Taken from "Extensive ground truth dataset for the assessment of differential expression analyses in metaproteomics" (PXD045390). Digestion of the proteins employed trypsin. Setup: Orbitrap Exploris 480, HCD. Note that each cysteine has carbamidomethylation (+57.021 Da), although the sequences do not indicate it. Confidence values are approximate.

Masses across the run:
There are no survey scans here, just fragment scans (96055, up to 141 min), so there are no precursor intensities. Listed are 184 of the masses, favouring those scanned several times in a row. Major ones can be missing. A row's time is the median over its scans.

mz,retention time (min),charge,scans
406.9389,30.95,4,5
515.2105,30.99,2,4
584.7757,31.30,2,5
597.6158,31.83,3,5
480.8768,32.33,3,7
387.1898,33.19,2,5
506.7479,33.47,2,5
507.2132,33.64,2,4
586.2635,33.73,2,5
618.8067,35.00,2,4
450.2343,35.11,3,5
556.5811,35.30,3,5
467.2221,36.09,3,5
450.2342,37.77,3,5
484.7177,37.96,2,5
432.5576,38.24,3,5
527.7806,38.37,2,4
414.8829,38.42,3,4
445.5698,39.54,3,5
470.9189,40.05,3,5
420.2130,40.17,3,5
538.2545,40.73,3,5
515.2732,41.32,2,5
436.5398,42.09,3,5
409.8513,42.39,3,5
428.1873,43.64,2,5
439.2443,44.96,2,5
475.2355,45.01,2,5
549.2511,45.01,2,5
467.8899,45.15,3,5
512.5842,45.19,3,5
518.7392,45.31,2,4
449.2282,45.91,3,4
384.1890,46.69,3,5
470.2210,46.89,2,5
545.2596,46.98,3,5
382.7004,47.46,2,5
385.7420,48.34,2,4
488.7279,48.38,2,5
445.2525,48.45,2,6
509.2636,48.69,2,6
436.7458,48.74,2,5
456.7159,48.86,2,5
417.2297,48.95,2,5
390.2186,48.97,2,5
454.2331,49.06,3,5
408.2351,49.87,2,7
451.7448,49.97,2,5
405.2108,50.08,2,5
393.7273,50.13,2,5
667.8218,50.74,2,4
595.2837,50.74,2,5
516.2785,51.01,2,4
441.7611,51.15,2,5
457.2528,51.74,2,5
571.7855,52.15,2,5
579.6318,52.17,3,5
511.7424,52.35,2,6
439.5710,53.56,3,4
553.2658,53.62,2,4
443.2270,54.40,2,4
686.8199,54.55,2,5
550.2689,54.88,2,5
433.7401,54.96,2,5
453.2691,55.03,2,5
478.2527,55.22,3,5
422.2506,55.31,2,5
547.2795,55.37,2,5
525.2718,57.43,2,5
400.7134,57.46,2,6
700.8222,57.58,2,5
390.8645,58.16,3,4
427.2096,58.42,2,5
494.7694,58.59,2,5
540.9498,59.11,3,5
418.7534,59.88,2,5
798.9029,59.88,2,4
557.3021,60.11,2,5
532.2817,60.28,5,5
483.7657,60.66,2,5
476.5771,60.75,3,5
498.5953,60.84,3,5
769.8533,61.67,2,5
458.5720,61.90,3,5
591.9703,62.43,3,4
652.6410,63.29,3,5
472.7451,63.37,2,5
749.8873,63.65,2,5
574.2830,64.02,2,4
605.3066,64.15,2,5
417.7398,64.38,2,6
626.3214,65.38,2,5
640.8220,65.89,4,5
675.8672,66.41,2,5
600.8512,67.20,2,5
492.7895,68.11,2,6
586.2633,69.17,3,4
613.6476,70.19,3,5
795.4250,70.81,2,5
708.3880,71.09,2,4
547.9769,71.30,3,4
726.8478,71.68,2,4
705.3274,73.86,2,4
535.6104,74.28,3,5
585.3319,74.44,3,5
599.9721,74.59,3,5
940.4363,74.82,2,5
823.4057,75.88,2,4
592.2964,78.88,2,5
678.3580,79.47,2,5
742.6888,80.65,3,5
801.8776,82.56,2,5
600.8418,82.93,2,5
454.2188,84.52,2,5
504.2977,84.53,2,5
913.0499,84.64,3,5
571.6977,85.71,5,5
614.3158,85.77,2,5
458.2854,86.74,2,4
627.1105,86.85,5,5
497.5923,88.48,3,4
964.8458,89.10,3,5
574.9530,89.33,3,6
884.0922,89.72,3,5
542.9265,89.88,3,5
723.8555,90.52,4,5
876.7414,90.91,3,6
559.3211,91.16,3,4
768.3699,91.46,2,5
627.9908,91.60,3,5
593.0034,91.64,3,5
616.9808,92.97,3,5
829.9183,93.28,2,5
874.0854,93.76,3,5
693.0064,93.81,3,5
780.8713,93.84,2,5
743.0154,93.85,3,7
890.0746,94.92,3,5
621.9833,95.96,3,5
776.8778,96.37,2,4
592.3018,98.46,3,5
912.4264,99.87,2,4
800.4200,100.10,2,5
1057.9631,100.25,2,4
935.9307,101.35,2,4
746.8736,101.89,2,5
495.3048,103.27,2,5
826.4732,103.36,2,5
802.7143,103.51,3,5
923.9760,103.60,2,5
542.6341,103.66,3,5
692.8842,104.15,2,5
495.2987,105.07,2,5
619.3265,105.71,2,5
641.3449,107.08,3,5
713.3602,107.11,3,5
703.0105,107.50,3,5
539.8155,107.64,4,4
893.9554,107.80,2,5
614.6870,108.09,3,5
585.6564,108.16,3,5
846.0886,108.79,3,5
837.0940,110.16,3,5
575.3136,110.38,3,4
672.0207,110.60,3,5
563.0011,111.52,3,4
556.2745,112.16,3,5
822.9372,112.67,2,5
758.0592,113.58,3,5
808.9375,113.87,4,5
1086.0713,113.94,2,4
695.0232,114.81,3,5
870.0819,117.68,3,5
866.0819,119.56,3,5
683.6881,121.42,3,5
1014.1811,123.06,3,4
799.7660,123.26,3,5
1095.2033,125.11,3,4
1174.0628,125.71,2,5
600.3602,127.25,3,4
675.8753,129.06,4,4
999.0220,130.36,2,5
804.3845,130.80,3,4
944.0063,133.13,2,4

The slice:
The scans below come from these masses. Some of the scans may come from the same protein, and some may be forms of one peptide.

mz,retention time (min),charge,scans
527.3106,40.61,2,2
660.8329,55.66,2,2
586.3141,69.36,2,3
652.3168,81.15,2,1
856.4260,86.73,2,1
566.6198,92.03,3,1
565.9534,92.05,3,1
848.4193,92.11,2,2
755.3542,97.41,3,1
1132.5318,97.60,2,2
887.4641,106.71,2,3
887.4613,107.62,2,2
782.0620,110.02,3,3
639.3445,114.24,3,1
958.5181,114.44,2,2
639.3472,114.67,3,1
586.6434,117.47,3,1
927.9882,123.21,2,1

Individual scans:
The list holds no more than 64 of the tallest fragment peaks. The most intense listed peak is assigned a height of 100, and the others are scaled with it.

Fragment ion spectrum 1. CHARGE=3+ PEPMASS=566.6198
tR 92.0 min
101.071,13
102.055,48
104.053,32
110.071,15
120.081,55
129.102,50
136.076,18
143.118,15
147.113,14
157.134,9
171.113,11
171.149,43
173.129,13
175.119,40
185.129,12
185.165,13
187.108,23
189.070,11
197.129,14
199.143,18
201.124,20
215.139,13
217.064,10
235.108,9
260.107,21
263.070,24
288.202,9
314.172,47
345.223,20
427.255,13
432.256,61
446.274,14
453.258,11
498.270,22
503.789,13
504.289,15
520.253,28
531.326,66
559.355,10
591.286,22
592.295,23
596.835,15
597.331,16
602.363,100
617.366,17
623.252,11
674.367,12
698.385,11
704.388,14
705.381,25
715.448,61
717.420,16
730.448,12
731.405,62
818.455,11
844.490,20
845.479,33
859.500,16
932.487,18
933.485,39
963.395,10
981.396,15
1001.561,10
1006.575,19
Assigned peaks:
m/z 175.12: y1
m/z 288.20: y2
m/z 345.22: y3
m/z 432.26: y4
m/z 531.33: y5
m/z 602.36: y6
m/z 715.45: y7
m/z 844.49: y8
m/z 260.11: b2
m/z 623.25: b5
m/z 981.40: b8
m/z 963.40: b8-H2O
m/z 314.17: internal EIA
m/z 101.07: imm Q
m/z 102.06: imm E
m/z 104.05: imm M
m/z 120.08: imm F
Best hit: MQSFEQTEIAVSGLR picked at isotope +2 (99%)
Protein: Coproporphyrinogen-III oxidase (hemN1, Q1M8J8, Rhizobium johnstonii)

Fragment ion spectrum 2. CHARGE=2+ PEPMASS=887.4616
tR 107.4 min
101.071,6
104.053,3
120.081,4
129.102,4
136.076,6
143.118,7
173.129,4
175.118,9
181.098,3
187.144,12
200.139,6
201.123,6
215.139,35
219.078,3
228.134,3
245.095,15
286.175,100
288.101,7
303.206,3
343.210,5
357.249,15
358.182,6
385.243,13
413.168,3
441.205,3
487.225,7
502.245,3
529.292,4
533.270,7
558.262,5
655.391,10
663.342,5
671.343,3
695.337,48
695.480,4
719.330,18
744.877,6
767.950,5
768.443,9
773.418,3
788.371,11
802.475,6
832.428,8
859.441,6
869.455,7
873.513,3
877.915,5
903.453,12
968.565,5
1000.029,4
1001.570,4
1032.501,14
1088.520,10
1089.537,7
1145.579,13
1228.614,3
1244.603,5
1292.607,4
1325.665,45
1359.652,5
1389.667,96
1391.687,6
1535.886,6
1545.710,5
Assigned peaks:
m/z 175.12: y1
m/z 533.27: y5
m/z 719.33: y7
m/z 832.43: y8
m/z 903.45: y9
m/z 1032.50: y10
m/z 1145.58: y11
m/z 1292.61: y12
m/z 1389.67: y13
m/z 695.34: y13²⁺
m/z 744.88: y14²⁺
m/z 215.14: b2
m/z 286.18: b3
m/z 385.24: b4
m/z 1228.61: y12-CH4SO
m/z 1325.67: y13-CH4SO
m/z 663.34: y13-CH4SO²⁺
m/z 187.14: a2
m/z 357.25: a4
m/z 245.10: internal PM(+15.99)
m/z 487.23: internal PM(+15.99)IE
m/z 558.26: internal PM(+15.99)IEA
m/z 671.34: internal PM(+15.99)IEAL
m/z 104.05: imm M
Best hit: TLAVPM(+15.99)IEALGESGVDR (90%)
Protein: Coproporphyrinogen-III oxidase (hemN1, Q1M8J8, Rhizobium johnstonii)

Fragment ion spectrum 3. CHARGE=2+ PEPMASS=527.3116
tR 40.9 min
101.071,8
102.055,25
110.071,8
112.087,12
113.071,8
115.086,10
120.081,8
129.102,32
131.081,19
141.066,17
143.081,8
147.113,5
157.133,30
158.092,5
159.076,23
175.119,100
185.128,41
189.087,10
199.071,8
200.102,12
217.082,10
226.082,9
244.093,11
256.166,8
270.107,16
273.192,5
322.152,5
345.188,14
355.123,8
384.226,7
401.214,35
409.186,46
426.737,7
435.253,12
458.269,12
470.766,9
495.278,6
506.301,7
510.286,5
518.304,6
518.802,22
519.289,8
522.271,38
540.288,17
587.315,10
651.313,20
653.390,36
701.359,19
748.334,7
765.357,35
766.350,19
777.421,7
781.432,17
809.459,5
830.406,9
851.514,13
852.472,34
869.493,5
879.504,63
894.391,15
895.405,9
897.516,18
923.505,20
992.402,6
Assigned peaks:
m/z 175.12: y1
m/z 401.21: y3
m/z 869.49: y7
m/z 435.25: y7²⁺
m/z 470.77: y8²⁺
m/z 185.13: b2
m/z 256.17: b3
m/z 384.23: b4
m/z 879.50: b8
m/z 158.09: y1-NH3
m/z 540.29: y4-NH3
m/z 781.43: y6-NH3
m/z 852.47: y7-NH3
m/z 426.74: y7-NH3²⁺
m/z 923.51: y8-NH3
m/z 157.13: a2
m/z 851.51: a8
m/z 518.30: p-H2O²⁺
m/z 518.80: p-NH3²⁺
m/z 115.09: internal AA-CO
m/z 143.08: internal AA
m/z 200.10: internal AQ
m/z 101.07: imm Q
m/z 102.06: imm E
m/z 112.09: imm R-NH3
Best hit: LAAQLRPER (99%)
Protein: Coproporphyrinogen-III oxidase (hemN1, Q1M8J8, Rhizobium johnstonii)
Likely co-fragmented peptide: ASENELSM(+15.99)R [z=2] - b2 159.08, y2 322.15, y3 409.19, y4 522.27, y5 651.31, y6 765.36

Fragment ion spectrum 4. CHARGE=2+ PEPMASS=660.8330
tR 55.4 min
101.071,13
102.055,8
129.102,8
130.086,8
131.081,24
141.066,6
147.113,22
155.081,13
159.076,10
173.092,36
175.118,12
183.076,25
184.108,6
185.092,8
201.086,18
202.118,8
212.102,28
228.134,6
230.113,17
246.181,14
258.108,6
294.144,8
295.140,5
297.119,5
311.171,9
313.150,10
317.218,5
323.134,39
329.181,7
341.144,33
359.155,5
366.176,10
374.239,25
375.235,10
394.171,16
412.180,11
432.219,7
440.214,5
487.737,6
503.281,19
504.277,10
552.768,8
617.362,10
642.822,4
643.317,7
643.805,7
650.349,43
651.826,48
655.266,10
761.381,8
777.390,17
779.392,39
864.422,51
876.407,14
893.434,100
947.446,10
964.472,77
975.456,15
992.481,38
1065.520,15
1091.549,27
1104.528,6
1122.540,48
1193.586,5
Assigned peaks:
m/z 175.12: y1
m/z 375.24: y3
m/z 504.28: y4
m/z 617.36: y5
m/z 777.39: y6
m/z 864.42: y7
m/z 992.48: y8
m/z 1091.55: y9
m/z 230.11: b2
m/z 329.18: b3
m/z 975.46: y8-NH3
m/z 487.74: y8-H2O²⁺
m/z 212.10: b2-H2O
m/z 311.17: b3-H2O
m/z 440.21: b4-NH3
m/z 101.07: a1
m/z 202.12: a2
m/z 651.83: p-H2O²⁺
m/z 102.06: imm E
Best hit: QTVQSCLETVR (90%); QTVQSCIETVR (10%)
Protein: Coproporphyrinogen-III oxidase (hemN1, Q1M8J8, Rhizobium johnstonii)
Likely co-fragmented peptide: EAGTANEFEGAVK [z=2] - y1 147.11, b2 201.09, y2 246.18, b3 258.11, y3 317.22, b4 359.16, y4 374.24, y5 503.28, y6 650.35, y7 779.39, y8 893.43, y9 964.47, y10 1065.52, y11 1122.54

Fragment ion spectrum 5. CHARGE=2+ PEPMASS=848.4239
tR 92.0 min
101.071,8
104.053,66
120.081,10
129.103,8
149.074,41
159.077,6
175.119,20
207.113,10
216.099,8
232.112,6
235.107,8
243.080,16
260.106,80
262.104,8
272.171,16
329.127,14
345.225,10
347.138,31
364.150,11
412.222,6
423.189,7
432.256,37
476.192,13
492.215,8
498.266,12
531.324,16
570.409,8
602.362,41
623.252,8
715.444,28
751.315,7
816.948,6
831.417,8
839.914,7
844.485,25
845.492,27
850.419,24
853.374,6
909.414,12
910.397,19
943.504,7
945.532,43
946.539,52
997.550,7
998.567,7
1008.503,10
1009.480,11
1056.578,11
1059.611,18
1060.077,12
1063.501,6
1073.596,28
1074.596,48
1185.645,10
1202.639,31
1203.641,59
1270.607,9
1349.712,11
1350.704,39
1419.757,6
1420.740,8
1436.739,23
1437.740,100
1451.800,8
Assigned peaks:
m/z 175.12: y1
m/z 345.23: y3
m/z 432.26: y4
m/z 531.32: y5
m/z 602.36: y6
m/z 715.44: y7
m/z 844.49: y8
m/z 945.53: y9
m/z 1073.60: y10
m/z 1202.64: y11
m/z 1349.71: y12
m/z 1436.74: y13
m/z 260.11: b2
m/z 347.14: b3
m/z 623.25: b5
m/z 751.32: b6
m/z 1056.58: y10-NH3
m/z 243.08: b2-NH3
m/z 329.13: b3-H2O
m/z 476.19: b4-H2O
m/z 232.11: a2
m/z 839.91: p-NH3²⁺
m/z 207.11: internal SF-CO
m/z 216.10: internal QS
m/z 235.11: internal SF
m/z 364.15: internal SFE
m/z 101.07: imm Q
m/z 104.05: imm M
m/z 120.08: imm F
Best hit: MQSFEQTEIAVSGLR (99%)
Protein: Coproporphyrinogen-III oxidase (hemN1, Q1M8J8, Rhizobium johnstonii)

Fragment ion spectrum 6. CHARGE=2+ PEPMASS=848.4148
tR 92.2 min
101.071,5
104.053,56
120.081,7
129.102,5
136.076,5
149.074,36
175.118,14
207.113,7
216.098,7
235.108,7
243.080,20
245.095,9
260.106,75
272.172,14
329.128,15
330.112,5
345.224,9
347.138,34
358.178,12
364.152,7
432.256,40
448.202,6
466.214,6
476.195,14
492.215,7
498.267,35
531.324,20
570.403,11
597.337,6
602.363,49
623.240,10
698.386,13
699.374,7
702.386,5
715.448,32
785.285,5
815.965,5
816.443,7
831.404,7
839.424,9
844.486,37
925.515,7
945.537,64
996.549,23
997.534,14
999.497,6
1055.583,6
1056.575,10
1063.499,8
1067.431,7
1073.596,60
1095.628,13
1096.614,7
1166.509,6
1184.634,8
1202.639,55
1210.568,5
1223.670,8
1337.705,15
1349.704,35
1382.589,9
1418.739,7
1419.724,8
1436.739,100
Same precursor as scan 5 and at about the same time. Recurring here: scan 5's y6, y7, y8, y9, y10, y11, y12 and y13.
Assigned peaks:
m/z 175.12: y1
m/z 345.22: y3
m/z 432.26: y4
m/z 531.32: y5
m/z 602.36: y6
m/z 715.45: y7
m/z 844.49: y8
m/z 945.54: y9
m/z 1073.60: y10
m/z 1202.64: y11
m/z 1349.70: y12
m/z 1436.74: y13
m/z 260.11: b2
m/z 347.14: b3
m/z 1055.58: y10-H2O
m/z 1056.58: y10-NH3
m/z 1184.63: y11-H2O
m/z 1418.74: y13-H2O
m/z 1419.72: y13-NH3
m/z 243.08: b2-NH3
m/z 329.13: b3-H2O
m/z 330.11: b3-NH3
m/z 476.20: b4-H2O
m/z 839.42: p-H2O²⁺
m/z 207.11: internal SF-CO
m/z 216.10: internal QS
m/z 235.11: internal SF
m/z 364.15: internal SFE
m/z 101.07: imm Q
m/z 104.05: imm M
m/z 120.08: imm F
Best hit: MQSFEQTEIAVSGLR (90%)
Protein: Coproporphyrinogen-III oxidase (hemN1, Q1M8J8, Rhizobium johnstonii)

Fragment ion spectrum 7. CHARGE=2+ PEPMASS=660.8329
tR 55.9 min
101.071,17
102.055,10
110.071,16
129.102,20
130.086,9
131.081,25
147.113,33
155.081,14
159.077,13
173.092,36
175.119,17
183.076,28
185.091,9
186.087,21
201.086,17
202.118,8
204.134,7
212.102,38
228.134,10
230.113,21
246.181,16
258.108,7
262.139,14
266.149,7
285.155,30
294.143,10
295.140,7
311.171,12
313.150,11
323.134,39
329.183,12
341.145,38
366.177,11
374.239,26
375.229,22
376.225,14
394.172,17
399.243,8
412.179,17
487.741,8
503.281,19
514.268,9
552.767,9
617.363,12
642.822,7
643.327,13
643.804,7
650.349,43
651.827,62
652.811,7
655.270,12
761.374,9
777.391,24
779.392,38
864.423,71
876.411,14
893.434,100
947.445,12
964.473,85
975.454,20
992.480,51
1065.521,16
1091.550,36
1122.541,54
The same precursor as scan 4. Recurring here: that scan's b2, b3, y1, y5, y6, y7, y8 and y9.
Assigned peaks:
m/z 175.12: y1
m/z 617.36: y5
m/z 777.39: y6
m/z 864.42: y7
m/z 992.48: y8
m/z 1091.55: y9
m/z 230.11: b2
m/z 329.18: b3
m/z 975.45: y8-NH3
m/z 487.74: y8-H2O²⁺
m/z 212.10: b2-H2O
m/z 311.17: b3-H2O
m/z 101.07: a1
m/z 202.12: a2
m/z 651.83: p-H2O²⁺
m/z 102.06: imm E
Best hit: QTVQSCLETVR (90%); QTVQSCIETVR (10%)
Protein: Coproporphyrinogen-III oxidase (hemN1, Q1M8J8, Rhizobium johnstonii)
Likely co-fragmented peptide: EAGTANEFEGAVK [z=2] - y1 147.11, b2 201.09, y2 246.18, b3 258.11, y4 374.24, y5 503.28, y6 650.35, y7 779.39, y8 893.43, y9 964.47, y10 1065.52, y11 1122.54

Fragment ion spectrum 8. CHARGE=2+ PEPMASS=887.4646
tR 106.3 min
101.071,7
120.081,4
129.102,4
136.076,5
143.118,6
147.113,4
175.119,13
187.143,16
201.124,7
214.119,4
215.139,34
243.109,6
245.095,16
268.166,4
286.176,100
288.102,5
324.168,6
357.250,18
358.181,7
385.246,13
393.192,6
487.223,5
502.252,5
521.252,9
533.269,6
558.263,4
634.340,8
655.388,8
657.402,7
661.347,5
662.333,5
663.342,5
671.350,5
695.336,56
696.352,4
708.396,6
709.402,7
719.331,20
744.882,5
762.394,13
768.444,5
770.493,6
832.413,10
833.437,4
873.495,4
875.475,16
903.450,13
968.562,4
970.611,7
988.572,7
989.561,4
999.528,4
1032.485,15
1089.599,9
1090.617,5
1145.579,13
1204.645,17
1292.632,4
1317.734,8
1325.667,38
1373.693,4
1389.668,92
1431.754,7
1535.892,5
Same precursor as scan 2. The peaks in common include scan 2's y5, y7, y8, y9, y10, y11, y13 and y13²⁺.
Assigned peaks:
m/z 175.12: y1
m/z 533.27: y5
m/z 719.33: y7
m/z 832.41: y8
m/z 903.45: y9
m/z 1032.49: y10
m/z 1145.58: y11
m/z 1389.67: y13
m/z 695.34: y13²⁺
m/z 215.14: b2
m/z 286.18: b3
m/z 385.25: b4
m/z 1325.67: y13-CH4SO
m/z 663.34: y13-CH4SO²⁺
m/z 268.17: b3-H2O
m/z 187.14: a2
m/z 357.25: a4
m/z 245.10: internal PM(+15.99)
m/z 358.18: internal PM(+15.99)I
m/z 487.22: internal PM(+15.99)IE
Best hit: TLAVPM(+15.99)IEALGESGVDR (90%)
Protein: Coproporphyrinogen-III oxidase (hemN1, Q1M8J8, Rhizobium johnstonii)

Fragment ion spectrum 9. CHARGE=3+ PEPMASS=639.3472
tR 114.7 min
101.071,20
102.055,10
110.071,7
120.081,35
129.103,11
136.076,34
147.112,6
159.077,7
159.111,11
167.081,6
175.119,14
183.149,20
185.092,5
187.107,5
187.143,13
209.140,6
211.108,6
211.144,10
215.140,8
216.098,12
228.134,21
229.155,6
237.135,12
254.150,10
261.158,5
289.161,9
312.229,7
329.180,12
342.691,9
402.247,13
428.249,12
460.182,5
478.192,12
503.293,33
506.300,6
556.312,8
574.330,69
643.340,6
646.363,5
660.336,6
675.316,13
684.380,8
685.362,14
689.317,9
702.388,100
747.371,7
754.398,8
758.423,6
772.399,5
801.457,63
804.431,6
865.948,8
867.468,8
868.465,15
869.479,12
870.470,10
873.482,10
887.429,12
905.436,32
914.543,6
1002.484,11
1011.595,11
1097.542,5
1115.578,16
Assigned peaks:
m/z 175.12: y1
m/z 289.16: y2
m/z 402.25: y3
m/z 503.29: y4
m/z 574.33: y5
m/z 702.39: y6
m/z 801.46: y7
m/z 914.54: y8
m/z 1011.60: y9
m/z 506.30: y9²⁺
m/z 159.08: b2
m/z 329.18: b4
m/z 428.25: b5
m/z 556.31: b6
m/z 643.34: b7
m/z 905.44: b9
m/z 1002.48: b10
m/z 1115.58: b11
m/z 684.38: y6-H2O
m/z 685.36: y6-NH3
m/z 342.69: y6-H2O²⁺
m/z 870.47: y16-H2O²⁺
m/z 254.15: b3-H2O
m/z 772.40: b8-H2O
m/z 887.43: b9-H2O
m/z 183.15: internal PI-CO
m/z 187.14: internal TI-CO
m/z 211.14: internal PI
m/z 215.14: internal TI
m/z 216.10: internal QS
m/z 228.13: internal VQ
m/z 478.19: internal QSFD
m/z 101.07: imm Q
m/z 120.08: imm F
Best hit: ASLGVQSFDPIVQATINR (99%)
Protein: Coproporphyrinogen-III oxidase (hemN1, Q1M8J8, Rhizobium johnstonii)

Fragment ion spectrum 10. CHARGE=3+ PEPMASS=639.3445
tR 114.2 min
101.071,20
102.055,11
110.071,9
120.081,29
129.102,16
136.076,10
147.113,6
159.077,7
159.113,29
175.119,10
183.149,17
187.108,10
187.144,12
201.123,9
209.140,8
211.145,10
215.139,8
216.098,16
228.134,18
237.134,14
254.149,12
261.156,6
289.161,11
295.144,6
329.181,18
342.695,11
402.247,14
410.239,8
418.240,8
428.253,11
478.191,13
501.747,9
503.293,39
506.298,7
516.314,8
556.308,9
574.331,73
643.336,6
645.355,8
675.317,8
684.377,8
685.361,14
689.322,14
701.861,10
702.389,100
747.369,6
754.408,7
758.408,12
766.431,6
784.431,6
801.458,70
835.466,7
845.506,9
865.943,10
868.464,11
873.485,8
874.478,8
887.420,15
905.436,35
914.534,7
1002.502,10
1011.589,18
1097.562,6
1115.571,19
Same precursor as scan 9 and at about the same time. The peaks in common include that scan's y3, y4, y5, y6, y7, y8, y9 and y9²⁺.
Assigned peaks:
m/z 175.12: y1
m/z 289.16: y2
m/z 402.25: y3
m/z 503.29: y4
m/z 574.33: y5
m/z 702.39: y6
m/z 801.46: y7
m/z 914.53: y8
m/z 1011.59: y9
m/z 506.30: y9²⁺
m/z 159.08: b2
m/z 329.18: b4
m/z 428.25: b5
m/z 556.31: b6
m/z 643.34: b7
m/z 905.44: b9
m/z 1002.50: b10
m/z 1115.57: b11
m/z 684.38: y6-H2O
m/z 685.36: y6-NH3
m/z 342.70: y6-H2O²⁺
m/z 784.43: y7-NH3
m/z 254.15: b3-H2O
m/z 410.24: b5-H2O
m/z 887.42: b9-H2O
m/z 1097.56: b11-H2O
m/z 183.15: internal PI-CO
m/z 187.14: internal TI-CO
m/z 201.12: internal SL
m/z 211.15: internal PI
m/z 215.14: internal TI
m/z 216.10: internal QS
m/z 228.13: internal VQ
m/z 478.19: internal QSFD
m/z 101.07: imm Q
m/z 120.08: imm F
Best hit: ASLGVQSFDPIVQATINR (99%)
Protein: Coproporphyrinogen-III oxidase (hemN1, Q1M8J8, Rhizobium johnstonii)

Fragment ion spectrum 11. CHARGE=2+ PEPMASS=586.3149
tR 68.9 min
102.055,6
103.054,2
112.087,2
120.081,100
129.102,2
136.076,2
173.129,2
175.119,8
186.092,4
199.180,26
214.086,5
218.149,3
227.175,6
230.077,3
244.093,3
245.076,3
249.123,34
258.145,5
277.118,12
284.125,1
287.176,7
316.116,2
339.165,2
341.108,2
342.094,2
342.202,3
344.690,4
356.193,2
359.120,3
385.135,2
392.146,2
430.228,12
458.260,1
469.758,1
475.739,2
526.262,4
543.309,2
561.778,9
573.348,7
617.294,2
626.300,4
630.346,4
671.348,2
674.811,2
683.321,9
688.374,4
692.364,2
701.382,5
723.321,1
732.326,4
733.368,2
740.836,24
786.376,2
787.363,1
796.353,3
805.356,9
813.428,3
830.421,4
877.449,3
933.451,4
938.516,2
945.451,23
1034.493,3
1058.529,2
Assigned peaks:
m/z 218.15: y2
m/z 430.23: y4
m/z 543.31: y5
m/z 630.35: y6
m/z 701.38: y7
m/z 830.42: y8
m/z 945.45: y9
m/z 1058.53: y10
m/z 227.18: b2
m/z 342.20: b3
m/z 129.10: y1-H2O
m/z 199.18: a2
m/z 284.13: internal PDA
m/z 316.12: internal DEA
m/z 102.06: imm E
Best hit: LIDEASLPDAK (99%)
Protein: Coproporphyrinogen-III oxidase (hemN1, Q1M8J8, Rhizobium johnstonii)

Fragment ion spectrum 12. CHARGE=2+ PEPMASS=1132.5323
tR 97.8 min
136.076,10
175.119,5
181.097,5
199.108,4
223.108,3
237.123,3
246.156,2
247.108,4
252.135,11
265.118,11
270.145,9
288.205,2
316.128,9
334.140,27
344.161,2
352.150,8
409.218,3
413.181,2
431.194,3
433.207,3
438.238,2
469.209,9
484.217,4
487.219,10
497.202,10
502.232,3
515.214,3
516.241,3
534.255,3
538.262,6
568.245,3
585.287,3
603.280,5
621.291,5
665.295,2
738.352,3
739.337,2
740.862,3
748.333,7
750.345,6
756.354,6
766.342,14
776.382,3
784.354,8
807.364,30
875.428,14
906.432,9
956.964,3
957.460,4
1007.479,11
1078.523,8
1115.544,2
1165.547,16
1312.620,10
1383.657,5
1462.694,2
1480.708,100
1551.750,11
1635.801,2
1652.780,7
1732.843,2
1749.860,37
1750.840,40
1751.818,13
Assigned peaks:
m/z 175.12: y1
m/z 246.16: y2
m/z 409.22: y3
m/z 538.26: y4
m/z 750.35: y6
m/z 807.36: y7
m/z 906.43: y8
m/z 1007.48: y9
m/z 1078.52: y10
m/z 1165.55: y11
m/z 1312.62: y12
m/z 1383.66: y13
m/z 1480.71: y14
m/z 740.86: y14²⁺
m/z 1551.75: y15
m/z 776.38: y15²⁺
m/z 1652.78: y16
m/z 1749.86: y17
m/z 875.43: y17²⁺
m/z 956.96: y18²⁺
m/z 265.12: b2
m/z 352.15: b3
m/z 515.21: b4
m/z 784.35: b7
m/z 1462.69: y14-H2O
m/z 247.11: b2-H2O
m/z 334.14: b3-H2O
m/z 497.20: b4-H2O
m/z 766.34: b7-H2O
m/z 237.12: a2
m/z 487.22: a4
m/z 756.35: a7
m/z 181.10: internal PT-H2O
m/z 199.11: internal PT
m/z 252.14: internal PTA-H2O
m/z 270.15: internal PTA
m/z 433.21: internal YPTA
m/z 438.24: internal PTAPA
m/z 136.08: imm Y
m/z 957.46: y18²⁺ iso1
Best hit: YTSYPTAPAFSATVGPDEYAR (99%)
Protein: Coproporphyrinogen-III oxidase (hemN1, Q1M8J8, Rhizobium johnstonii)

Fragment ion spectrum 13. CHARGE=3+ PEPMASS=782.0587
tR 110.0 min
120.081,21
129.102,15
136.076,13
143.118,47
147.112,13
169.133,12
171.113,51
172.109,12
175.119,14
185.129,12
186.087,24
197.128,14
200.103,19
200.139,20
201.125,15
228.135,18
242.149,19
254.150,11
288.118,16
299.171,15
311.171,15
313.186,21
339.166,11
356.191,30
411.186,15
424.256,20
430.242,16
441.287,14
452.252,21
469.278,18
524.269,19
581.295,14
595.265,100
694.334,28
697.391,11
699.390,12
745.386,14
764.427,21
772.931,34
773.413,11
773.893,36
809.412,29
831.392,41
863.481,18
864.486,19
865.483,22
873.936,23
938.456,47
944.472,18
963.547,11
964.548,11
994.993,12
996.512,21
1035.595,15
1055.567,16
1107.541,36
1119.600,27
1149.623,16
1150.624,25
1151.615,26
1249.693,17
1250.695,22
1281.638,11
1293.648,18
Assigned peaks:
m/z 175.12: y1
m/z 595.27: y4
m/z 694.33: y5
m/z 831.39: y6
m/z 944.47: y7
m/z 1107.54: y8
m/z 1293.65: y10
m/z 745.39: y12²⁺
m/z 773.89: y13²⁺
m/z 809.41: y14²⁺
m/z 873.94: y15²⁺
m/z 938.46: y16²⁺
m/z 994.99: y17²⁺
m/z 171.11: b2
m/z 242.15: b3
m/z 356.19: b4
m/z 469.28: b5
m/z 339.17: b4-NH3
m/z 452.25: b5-NH3
m/z 581.30: b6-NH3
m/z 996.51: b19-H2O²⁺
m/z 143.12: a2
m/z 169.13: internal PV-CO
m/z 185.13: internal LA
m/z 186.09: internal AN
m/z 197.13: internal PV
m/z 200.14: internal NI-CO
m/z 228.14: internal NI
m/z 254.15: internal GPV
m/z 299.17: internal LAN
m/z 136.08: imm Y
Best hit: GLANIEEAGPVSVYLHVPYCR (99%)
Protein: Coproporphyrinogen-III oxidase (hemN1, Q1M8J8, Rhizobium johnstonii)

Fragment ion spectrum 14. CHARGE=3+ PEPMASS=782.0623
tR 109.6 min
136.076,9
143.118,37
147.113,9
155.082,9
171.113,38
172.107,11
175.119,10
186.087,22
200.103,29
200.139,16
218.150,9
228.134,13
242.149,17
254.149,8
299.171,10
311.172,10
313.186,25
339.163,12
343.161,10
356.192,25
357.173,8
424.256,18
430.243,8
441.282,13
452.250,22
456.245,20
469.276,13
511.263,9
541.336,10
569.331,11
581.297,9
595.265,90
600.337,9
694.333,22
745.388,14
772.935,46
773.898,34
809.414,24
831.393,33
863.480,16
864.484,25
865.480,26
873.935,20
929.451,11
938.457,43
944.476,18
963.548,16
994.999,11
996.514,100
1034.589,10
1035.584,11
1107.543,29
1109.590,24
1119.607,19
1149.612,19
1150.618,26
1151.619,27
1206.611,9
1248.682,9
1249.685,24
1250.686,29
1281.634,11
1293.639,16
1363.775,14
The same precursor as scan 13 and at about the same time. Shared peaks include scan 13's y8, y10, y12²⁺, y13²⁺, y14²⁺, y15²⁺, y16²⁺ and y17²⁺.
Assigned peaks:
m/z 175.12: y1
m/z 595.27: y4
m/z 694.33: y5
m/z 831.39: y6
m/z 944.48: y7
m/z 1107.54: y8
m/z 1206.61: y9
m/z 1293.64: y10
m/z 745.39: y12²⁺
m/z 773.90: y13²⁺
m/z 809.41: y14²⁺
m/z 873.94: y15²⁺
m/z 938.46: y16²⁺
m/z 995.00: y17²⁺
m/z 171.11: b2
m/z 242.15: b3
m/z 356.19: b4
m/z 469.28: b5
m/z 929.45: y16-H2O²⁺
m/z 339.16: b4-NH3
m/z 452.25: b5-NH3
m/z 581.30: b6-NH3
m/z 996.51: b19-H2O²⁺
m/z 143.12: a2
m/z 441.28: a5
m/z 155.08: internal GP
m/z 186.09: internal AN
m/z 200.14: internal NI-CO
m/z 228.13: internal NI
m/z 254.15: internal GPV
m/z 299.17: internal LAN
m/z 136.08: imm Y
Best hit: GLANIEEAGPVSVYLHVPYCR (99%)
Protein: Coproporphyrinogen-III oxidase (hemN1, Q1M8J8, Rhizobium johnstonii)

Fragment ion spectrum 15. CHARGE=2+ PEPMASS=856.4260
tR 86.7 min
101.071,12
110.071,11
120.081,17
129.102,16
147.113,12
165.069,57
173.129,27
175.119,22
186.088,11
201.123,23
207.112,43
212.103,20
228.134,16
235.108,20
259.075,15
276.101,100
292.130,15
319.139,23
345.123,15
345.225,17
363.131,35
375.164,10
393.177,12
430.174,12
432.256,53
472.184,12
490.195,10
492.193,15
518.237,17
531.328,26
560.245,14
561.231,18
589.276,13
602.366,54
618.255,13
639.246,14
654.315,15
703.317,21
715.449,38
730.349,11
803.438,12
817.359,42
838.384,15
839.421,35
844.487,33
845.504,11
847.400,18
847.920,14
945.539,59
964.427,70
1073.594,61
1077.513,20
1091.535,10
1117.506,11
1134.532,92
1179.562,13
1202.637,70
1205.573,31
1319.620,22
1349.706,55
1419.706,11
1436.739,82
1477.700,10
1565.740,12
Against scan 5, the neutral mass is about 16.00 Da heavier. Recurring here: that scan's y6, y7, y8, y9, y10, y11, y12 and y13. Shifted by that mass: scan 5's b5 to 639.25.
Assigned peaks:
m/z 175.12: y1
m/z 345.23: y3
m/z 432.26: y4
m/z 531.33: y5
m/z 602.37: y6
m/z 715.45: y7
m/z 844.49: y8
m/z 945.54: y9
m/z 1073.59: y10
m/z 1202.64: y11
m/z 1349.71: y12
m/z 1436.74: y13
m/z 276.10: b2
m/z 363.13: b3
m/z 639.25: b5
m/z 1419.71: y13-NH3
m/z 212.10: b2-CH4SO
m/z 259.08: b2-NH3
m/z 345.12: b3-H2O
m/z 492.19: b4-H2O
m/z 847.92: p-NH3²⁺
m/z 207.11: internal SF-CO
m/z 235.11: internal SF
m/z 101.07: imm Q
m/z 120.08: imm F
Best hit: M(+15.99)QSFEQTEIAVSGLR (90%)
Protein: Coproporphyrinogen-III oxidase (hemN1, Q1M8J8, Rhizobium johnstonii)

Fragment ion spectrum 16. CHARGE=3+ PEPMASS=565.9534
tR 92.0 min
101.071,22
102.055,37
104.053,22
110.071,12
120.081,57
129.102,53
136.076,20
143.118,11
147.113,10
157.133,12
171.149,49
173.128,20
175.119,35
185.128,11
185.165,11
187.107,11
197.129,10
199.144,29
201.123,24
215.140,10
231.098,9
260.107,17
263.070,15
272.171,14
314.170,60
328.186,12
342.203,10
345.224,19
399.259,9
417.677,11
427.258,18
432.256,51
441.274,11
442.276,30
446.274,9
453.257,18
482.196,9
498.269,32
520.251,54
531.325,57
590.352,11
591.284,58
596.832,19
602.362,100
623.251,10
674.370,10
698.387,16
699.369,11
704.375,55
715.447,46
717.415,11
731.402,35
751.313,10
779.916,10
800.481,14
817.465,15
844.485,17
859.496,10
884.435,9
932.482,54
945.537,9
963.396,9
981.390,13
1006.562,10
Same neutral mass as scan 5, at another charge and at about the same time. Recurring here: that scan's y1, y3, y4, y5, y6, y7, y8 and y9.
Assigned peaks:
m/z 175.12: y1
m/z 345.22: y3
m/z 432.26: y4
m/z 531.33: y5
m/z 602.36: y6
m/z 715.45: y7
m/z 844.49: y8
m/z 945.54: y9
m/z 260.11: b2
m/z 623.25: b5
m/z 751.31: b6
m/z 981.39: b8
m/z 963.40: b8-H2O
m/z 314.17: internal EIA
m/z 101.07: imm Q
m/z 102.06: imm E
m/z 104.05: imm M
m/z 120.08: imm F
Best hit: MQSFEQTEIAVSGLR (99%)
Protein: Coproporphyrinogen-III oxidase (hemN1, Q1M8J8, Rhizobium johnstonii)

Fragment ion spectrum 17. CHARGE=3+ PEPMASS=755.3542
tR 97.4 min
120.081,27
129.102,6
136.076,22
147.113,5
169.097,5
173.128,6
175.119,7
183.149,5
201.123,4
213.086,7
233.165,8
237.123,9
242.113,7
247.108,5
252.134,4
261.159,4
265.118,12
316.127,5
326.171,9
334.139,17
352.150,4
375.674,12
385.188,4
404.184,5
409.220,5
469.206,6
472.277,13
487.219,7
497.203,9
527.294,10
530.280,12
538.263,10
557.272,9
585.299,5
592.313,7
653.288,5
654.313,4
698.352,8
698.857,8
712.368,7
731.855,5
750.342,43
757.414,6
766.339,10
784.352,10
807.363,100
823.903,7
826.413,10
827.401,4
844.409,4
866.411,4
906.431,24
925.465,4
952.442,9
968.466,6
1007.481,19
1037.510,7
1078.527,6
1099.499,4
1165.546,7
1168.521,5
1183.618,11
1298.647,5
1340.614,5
The same neutral mass as scan 12, at another charge and at about the same time. Shared peaks include scan 12's y3, y4, y6, y7, y8, y9, y10 and y11.
Assigned peaks:
m/z 175.12: y1
m/z 409.22: y3
m/z 538.26: y4
m/z 653.29: y5
m/z 750.34: y6
m/z 375.67: y6²⁺
m/z 807.36: y7
m/z 404.18: y7²⁺
m/z 906.43: y8
m/z 1007.48: y9
m/z 1078.53: y10
m/z 1165.55: y11
m/z 265.12: b2
m/z 352.15: b3
m/z 784.35: b7
m/z 952.44: b9
m/z 1099.50: b10
m/z 731.86: y14-H2O²⁺
m/z 866.41: y17-H2O²⁺
m/z 247.11: b2-H2O
m/z 334.14: b3-H2O
m/z 497.20: b4-H2O
m/z 766.34: b7-H2O
m/z 1168.52: b11-H2O
m/z 1340.61: b13-H2O
m/z 237.12: a2
m/z 169.10: internal AP
m/z 173.13: internal TV-CO
m/z 201.12: internal TV
m/z 213.09: internal PD
m/z 585.30: internal PTAPAF
m/z 120.08: imm F
m/z 136.08: imm Y
Best hit: YTSYPTAPAFSATVGPDEYAR (99%)
Protein: Coproporphyrinogen-III oxidase (hemN1, Q1M8J8, Rhizobium johnstonii)
Likely co-fragmented peptide: LPDPSEIGEVPLDK [z=2] - y1 147.11, b3 326.17, y4 472.28, y7 757.41, b10 1037.51, y11 1183.62, y12 1298.65

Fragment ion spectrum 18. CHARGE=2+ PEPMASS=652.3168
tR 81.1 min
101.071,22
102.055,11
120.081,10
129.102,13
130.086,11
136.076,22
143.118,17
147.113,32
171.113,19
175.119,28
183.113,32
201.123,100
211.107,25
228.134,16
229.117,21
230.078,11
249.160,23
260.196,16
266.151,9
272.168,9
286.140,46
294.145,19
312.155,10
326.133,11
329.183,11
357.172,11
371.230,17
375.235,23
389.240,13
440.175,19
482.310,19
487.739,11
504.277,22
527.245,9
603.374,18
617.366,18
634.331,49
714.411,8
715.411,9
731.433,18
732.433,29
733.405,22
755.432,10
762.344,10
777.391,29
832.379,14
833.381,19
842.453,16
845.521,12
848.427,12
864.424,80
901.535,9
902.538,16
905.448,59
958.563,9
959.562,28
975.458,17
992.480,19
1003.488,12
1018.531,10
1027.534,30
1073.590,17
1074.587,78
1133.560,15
Against scan 7, the neutral mass is about 17.03 Da lighter. Recurring here: scan 7's y1, y5, y6, y7 and y8. Moved by the same mass: that scan's b3 to 312.16.
Assigned peaks:
m/z 175.12: y1
m/z 375.24: y3
m/z 504.28: y4
m/z 617.37: y5
m/z 777.39: y6
m/z 864.42: y7
m/z 992.48: y8
m/z 312.16: b3
m/z 527.25: b5
m/z 975.46: y8-NH3
m/z 487.74: y8-H2O²⁺
m/z 294.15: b3-H2O
m/z 329.18: internal TVQ
m/z 101.07: imm Q
m/z 102.06: imm E
Best hit: (-17.03)-QTVQSCLETVR (85%); (-17.03)-QTVQSCIETVR (10%)
Protein: Coproporphyrinogen-III oxidase (hemN1, Q1M8J8, Rhizobium johnstonii)
Likely co-fragmented peptide: EVDGGLQTIEIK [z=2] - y1 147.11, b2 229.12, y2 260.20, y3 389.24, y5 603.37, y6 731.43, y8 901.54

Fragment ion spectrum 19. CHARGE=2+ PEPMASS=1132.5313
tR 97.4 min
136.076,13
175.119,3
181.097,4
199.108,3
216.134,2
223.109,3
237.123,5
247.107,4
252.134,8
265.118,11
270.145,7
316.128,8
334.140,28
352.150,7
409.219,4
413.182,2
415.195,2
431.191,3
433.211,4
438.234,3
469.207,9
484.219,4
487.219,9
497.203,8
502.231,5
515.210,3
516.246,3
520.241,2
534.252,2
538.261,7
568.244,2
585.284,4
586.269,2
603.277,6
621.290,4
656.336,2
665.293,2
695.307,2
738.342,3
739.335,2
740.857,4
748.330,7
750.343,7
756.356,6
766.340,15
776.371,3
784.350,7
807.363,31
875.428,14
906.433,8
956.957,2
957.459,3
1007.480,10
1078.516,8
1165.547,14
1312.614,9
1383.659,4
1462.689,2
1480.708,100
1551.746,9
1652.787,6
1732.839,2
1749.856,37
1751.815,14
Same precursor as scan 12 and at about the same time. Recurring here: scan 12's y14, y14²⁺, y15, y15²⁺, y16, y17, y17²⁺ and y18²⁺.
Assigned peaks:
m/z 175.12: y1
m/z 409.22: y3
m/z 538.26: y4
m/z 750.34: y6
m/z 807.36: y7
m/z 906.43: y8
m/z 1007.48: y9
m/z 1078.52: y10
m/z 1165.55: y11
m/z 1312.61: y12
m/z 1383.66: y13
m/z 1480.71: y14
m/z 740.86: y14²⁺
m/z 1551.75: y15
m/z 776.37: y15²⁺
m/z 1652.79: y16
m/z 1749.86: y17
m/z 875.43: y17²⁺
m/z 956.96: y18²⁺
m/z 265.12: b2
m/z 352.15: b3
m/z 515.21: b4
m/z 784.35: b7
m/z 1462.69: y14-H2O
m/z 247.11: b2-H2O
m/z 334.14: b3-H2O
m/z 497.20: b4-H2O
m/z 695.31: b6-H2O
m/z 766.34: b7-H2O
m/z 237.12: a2
m/z 487.22: a4
m/z 756.36: a7
m/z 181.10: internal PT-H2O
m/z 199.11: internal PT
m/z 252.13: internal PTA-H2O
m/z 270.15: internal PTA
m/z 433.21: internal YPTA
m/z 438.23: internal PTAPA
m/z 136.08: imm Y
m/z 957.46: y18²⁺ iso1
Best hit: YTSYPTAPAFSATVGPDEYAR (99%)
Protein: Coproporphyrinogen-III oxidase (hemN1, Q1M8J8, Rhizobium johnstonii)

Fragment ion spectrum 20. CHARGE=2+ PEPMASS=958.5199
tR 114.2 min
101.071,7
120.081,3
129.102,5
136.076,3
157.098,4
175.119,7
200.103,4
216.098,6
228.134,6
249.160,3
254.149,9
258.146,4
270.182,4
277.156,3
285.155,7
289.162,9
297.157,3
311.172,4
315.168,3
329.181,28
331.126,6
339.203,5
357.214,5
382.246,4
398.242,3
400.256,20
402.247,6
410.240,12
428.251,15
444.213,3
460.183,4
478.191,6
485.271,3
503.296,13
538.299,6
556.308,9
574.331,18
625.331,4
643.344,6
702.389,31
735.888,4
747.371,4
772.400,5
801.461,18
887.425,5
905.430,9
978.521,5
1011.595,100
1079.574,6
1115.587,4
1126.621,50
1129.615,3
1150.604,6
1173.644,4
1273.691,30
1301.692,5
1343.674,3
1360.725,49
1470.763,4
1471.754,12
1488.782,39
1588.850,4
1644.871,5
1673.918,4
Same neutral mass as scan 9, at another charge and at about the same time. The peaks in common include that scan's y1, y2, y3, y4, y5, y6, y7 and y9.
Assigned peaks:
m/z 175.12: y1
m/z 289.16: y2
m/z 402.25: y3
m/z 503.30: y4
m/z 574.33: y5
m/z 702.39: y6
m/z 801.46: y7
m/z 1011.60: y9
m/z 1126.62: y10
m/z 1273.69: y11
m/z 1360.73: y12
m/z 1488.78: y13
m/z 1644.87: y15
m/z 329.18: b4
m/z 428.25: b5
m/z 556.31: b6
m/z 643.34: b7
m/z 905.43: b9
m/z 1115.59: b11
m/z 1470.76: y13-H2O
m/z 1471.75: y13-NH3
m/z 735.89: y13-H2O²⁺
m/z 254.15: b3-H2O
m/z 311.17: b4-H2O
m/z 410.24: b5-H2O
m/z 538.30: b6-H2O
m/z 625.33: b7-H2O
m/z 772.40: b8-H2O
m/z 887.43: b9-H2O
m/z 400.26: a5
m/z 129.10: internal GV-CO
m/z 157.10: internal GV
m/z 200.10: internal QA
m/z 216.10: internal QS
m/z 228.13: internal VQ
m/z 258.15: internal SLG
m/z 270.18: internal LGV
m/z 285.16: internal GVQ
m/z 297.16: internal VQS-H2O
m/z 315.17: internal VQS
m/z 357.21: internal SLGV
m/z 398.24: internal LGVQ
m/z 478.19: internal QSFD
m/z 101.07: imm Q
m/z 120.08: imm F
Best hit: ASLGVQSFDPIVQATINR (99%)
Protein: Coproporphyrinogen-III oxidase (hemN1, Q1M8J8, Rhizobium johnstonii)

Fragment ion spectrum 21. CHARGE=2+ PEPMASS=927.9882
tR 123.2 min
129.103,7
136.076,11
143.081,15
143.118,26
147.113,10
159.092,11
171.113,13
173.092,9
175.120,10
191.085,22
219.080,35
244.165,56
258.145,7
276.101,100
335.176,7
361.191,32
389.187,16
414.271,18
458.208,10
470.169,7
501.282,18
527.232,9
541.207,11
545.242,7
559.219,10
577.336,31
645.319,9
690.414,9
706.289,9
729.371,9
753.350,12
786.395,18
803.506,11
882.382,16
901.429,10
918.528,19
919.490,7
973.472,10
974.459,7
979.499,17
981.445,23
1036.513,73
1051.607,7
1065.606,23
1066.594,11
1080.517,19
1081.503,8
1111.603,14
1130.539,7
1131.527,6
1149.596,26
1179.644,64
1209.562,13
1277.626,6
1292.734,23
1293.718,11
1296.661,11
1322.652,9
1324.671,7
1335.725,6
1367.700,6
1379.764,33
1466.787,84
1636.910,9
Assigned peaks:
m/z 147.11: y1
m/z 244.17: y2
m/z 414.27: y4
m/z 577.34: y5
m/z 690.41: y6
m/z 803.51: y7
m/z 918.53: y8
m/z 1065.61: y9
m/z 1179.64: y10
m/z 1292.73: y11
m/z 1379.76: y12
m/z 1466.79: y13
m/z 1636.91: y15
m/z 219.08: b2
m/z 276.10: b3
m/z 389.19: b4
m/z 129.10: y1-H2O
m/z 458.21: b5-H2O
m/z 545.24: b6-H2O
m/z 191.09: a2
m/z 361.19: a4
m/z 919.49: p-NH3²⁺
m/z 143.12: internal GI-CO
m/z 171.11: internal GI
m/z 258.15: internal GIS
m/z 136.08: imm Y
Best hit: SMGISSINFDLIYGLPK (99%)
Protein: Coproporphyrinogen-III oxidase (hemN1, Q1M8J8, Rhizobium johnstonii)
Likely co-fragmented peptide: EGWDAFIGPEGTFIGMK [z=2] - y3 335.18, b5 559.22, b6 706.29, y9 979.50, y10 1036.51, y11 1149.60, y12 1296.66, y13 1367.70

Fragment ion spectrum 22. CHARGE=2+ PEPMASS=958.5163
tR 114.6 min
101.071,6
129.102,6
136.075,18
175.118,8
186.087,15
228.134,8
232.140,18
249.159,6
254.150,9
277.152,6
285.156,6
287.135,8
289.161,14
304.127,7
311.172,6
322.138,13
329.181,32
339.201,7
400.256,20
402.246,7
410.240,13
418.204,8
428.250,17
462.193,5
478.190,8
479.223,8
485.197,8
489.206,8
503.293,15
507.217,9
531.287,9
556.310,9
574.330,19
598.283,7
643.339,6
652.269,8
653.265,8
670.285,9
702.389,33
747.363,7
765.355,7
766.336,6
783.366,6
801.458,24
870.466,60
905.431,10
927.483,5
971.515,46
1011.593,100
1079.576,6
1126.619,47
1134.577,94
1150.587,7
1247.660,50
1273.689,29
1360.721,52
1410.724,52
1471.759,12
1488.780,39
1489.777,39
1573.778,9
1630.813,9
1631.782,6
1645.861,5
The same neutral mass as scan 9, at another charge and at about the same time. Recurring here: scan 9's y1, y2, y3, y4, y5, y6, y7 and y9.
Assigned peaks:
m/z 175.12: y1
m/z 289.16: y2
m/z 402.25: y3
m/z 503.29: y4
m/z 574.33: y5
m/z 702.39: y6
m/z 801.46: y7
m/z 1011.59: y9
m/z 1126.62: y10
m/z 1273.69: y11
m/z 1360.72: y12
m/z 1488.78: y13
m/z 329.18: b4
m/z 428.25: b5
m/z 556.31: b6
m/z 643.34: b7
m/z 905.43: b9
m/z 1471.76: y13-NH3
m/z 254.15: b3-H2O
m/z 311.17: b4-H2O
m/z 410.24: b5-H2O
m/z 400.26: a5
m/z 228.13: internal VQ
m/z 285.16: internal GVQ
m/z 478.19: internal QSFD
m/z 101.07: imm Q
m/z 1489.78: y13 iso1
Best hit: ASLGVQSFDPIVQATINR (99%)
Protein: Coproporphyrinogen-III oxidase (hemN1, Q1M8J8, Rhizobium johnstonii)
Likely co-fragmented peptide: GQTGYYIYTPLELADGR [z=2] - b2 186.09, y2 232.14, b3 287.14, y4 418.20, b5 507.22, y5 531.29, b6 670.29, b7 783.37, y8 870.47, y9 971.52, y10 1134.58, y11 1247.66, y12 1410.72, y13 1573.78, y14 1630.81

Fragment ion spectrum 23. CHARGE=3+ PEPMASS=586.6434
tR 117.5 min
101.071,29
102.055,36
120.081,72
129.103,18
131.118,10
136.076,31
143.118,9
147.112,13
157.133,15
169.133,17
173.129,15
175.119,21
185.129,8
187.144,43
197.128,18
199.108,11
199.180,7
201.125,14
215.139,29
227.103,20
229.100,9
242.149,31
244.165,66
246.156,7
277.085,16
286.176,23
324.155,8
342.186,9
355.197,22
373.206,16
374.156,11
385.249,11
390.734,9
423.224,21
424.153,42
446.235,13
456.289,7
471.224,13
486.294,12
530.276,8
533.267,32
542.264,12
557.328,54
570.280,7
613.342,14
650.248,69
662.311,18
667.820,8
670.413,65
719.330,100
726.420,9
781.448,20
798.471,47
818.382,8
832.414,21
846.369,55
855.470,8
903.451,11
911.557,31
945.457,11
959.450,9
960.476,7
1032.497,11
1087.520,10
Compared with scan 2, the neutral mass is about 16.00 Da lighter. The peaks in common include that scan's b2, b3, y1, y5, y7, y8, y9 and y10.
Assigned peaks:
m/z 175.12: y1
m/z 446.24: y4
m/z 533.27: y5
m/z 662.31: y6
m/z 719.33: y7
m/z 832.41: y8
m/z 903.45: y9
m/z 1032.50: y10
m/z 215.14: b2
m/z 286.18: b3
m/z 613.34: b6
m/z 726.42: b7
m/z 855.47: b8
m/z 197.13: b2-H2O
m/z 187.14: a2
m/z 242.15: internal ALG
m/z 342.19: internal PMI
m/z 471.22: internal PMIE
m/z 542.26: internal PMIEA
m/z 102.06: imm E
Best hit: TLAVPMIEALGESGVDR (99%)
Protein: Coproporphyrinogen-III oxidase (hemN1, Q1M8J8, Rhizobium johnstonii)
Likely co-fragmented peptide: M(+15.99)EFPEPVIQIAIEPK [z=3] - y1 147.11, y2 244.17, b2 277.09, y3 373.21, b3 424.15, y4 486.29, y5 557.33, b5 650.25, y6 670.41, y7 798.47, b7 846.37, y8 911.56, b8 959.45

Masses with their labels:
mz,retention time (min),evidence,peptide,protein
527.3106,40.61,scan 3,LAAQLRPER,hemN1
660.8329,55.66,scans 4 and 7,QTVQSCLETVR,hemN1
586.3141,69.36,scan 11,LIDEASLPDAK,hemN1
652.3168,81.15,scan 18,(-17.03)-QTVQSCLETVR,hemN1
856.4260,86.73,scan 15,M(+15.99)QSFEQTEIAVSGLR,hemN1
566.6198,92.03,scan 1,MQSFEQTEIAVSGLR picked at isotope +2,hemN1
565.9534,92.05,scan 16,MQSFEQTEIAVSGLR,hemN1
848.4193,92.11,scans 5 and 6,MQSFEQTEIAVSGLR,hemN1
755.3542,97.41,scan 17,YTSYPTAPAFSATVGPDEYAR,hemN1
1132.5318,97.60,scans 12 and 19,YTSYPTAPAFSATVGPDEYAR,hemN1
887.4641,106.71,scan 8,TLAVPM(+15.99)IEALGESGVDR,hemN1
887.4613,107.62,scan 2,TLAVPM(+15.99)IEALGESGVDR,hemN1
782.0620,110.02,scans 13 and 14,GLANIEEAGPVSVYLHVPYCR,hemN1
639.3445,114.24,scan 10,ASLGVQSFDPIVQATINR,hemN1
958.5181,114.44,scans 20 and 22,ASLGVQSFDPIVQATINR,hemN1
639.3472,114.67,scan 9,ASLGVQSFDPIVQATINR,hemN1
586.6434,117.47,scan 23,TLAVPMIEALGESGVDR,hemN1
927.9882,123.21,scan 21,SMGISSINFDLIYGLPK,hemN1

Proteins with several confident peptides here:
- Scans 1, 2, 3, 4, 5, 6, 7, 8, 9, 10, 11, 12, 13, 14, 15, 16, 17, 18, 19, 20, 21, 22 and 23: 9 peptides of Coproporphyrinogen-III oxidase (hemN1, Q1M8J8, Rhizobium johnstonii). These scans cover residues 23-64, 152-238 and 256-266 of its 456 residues.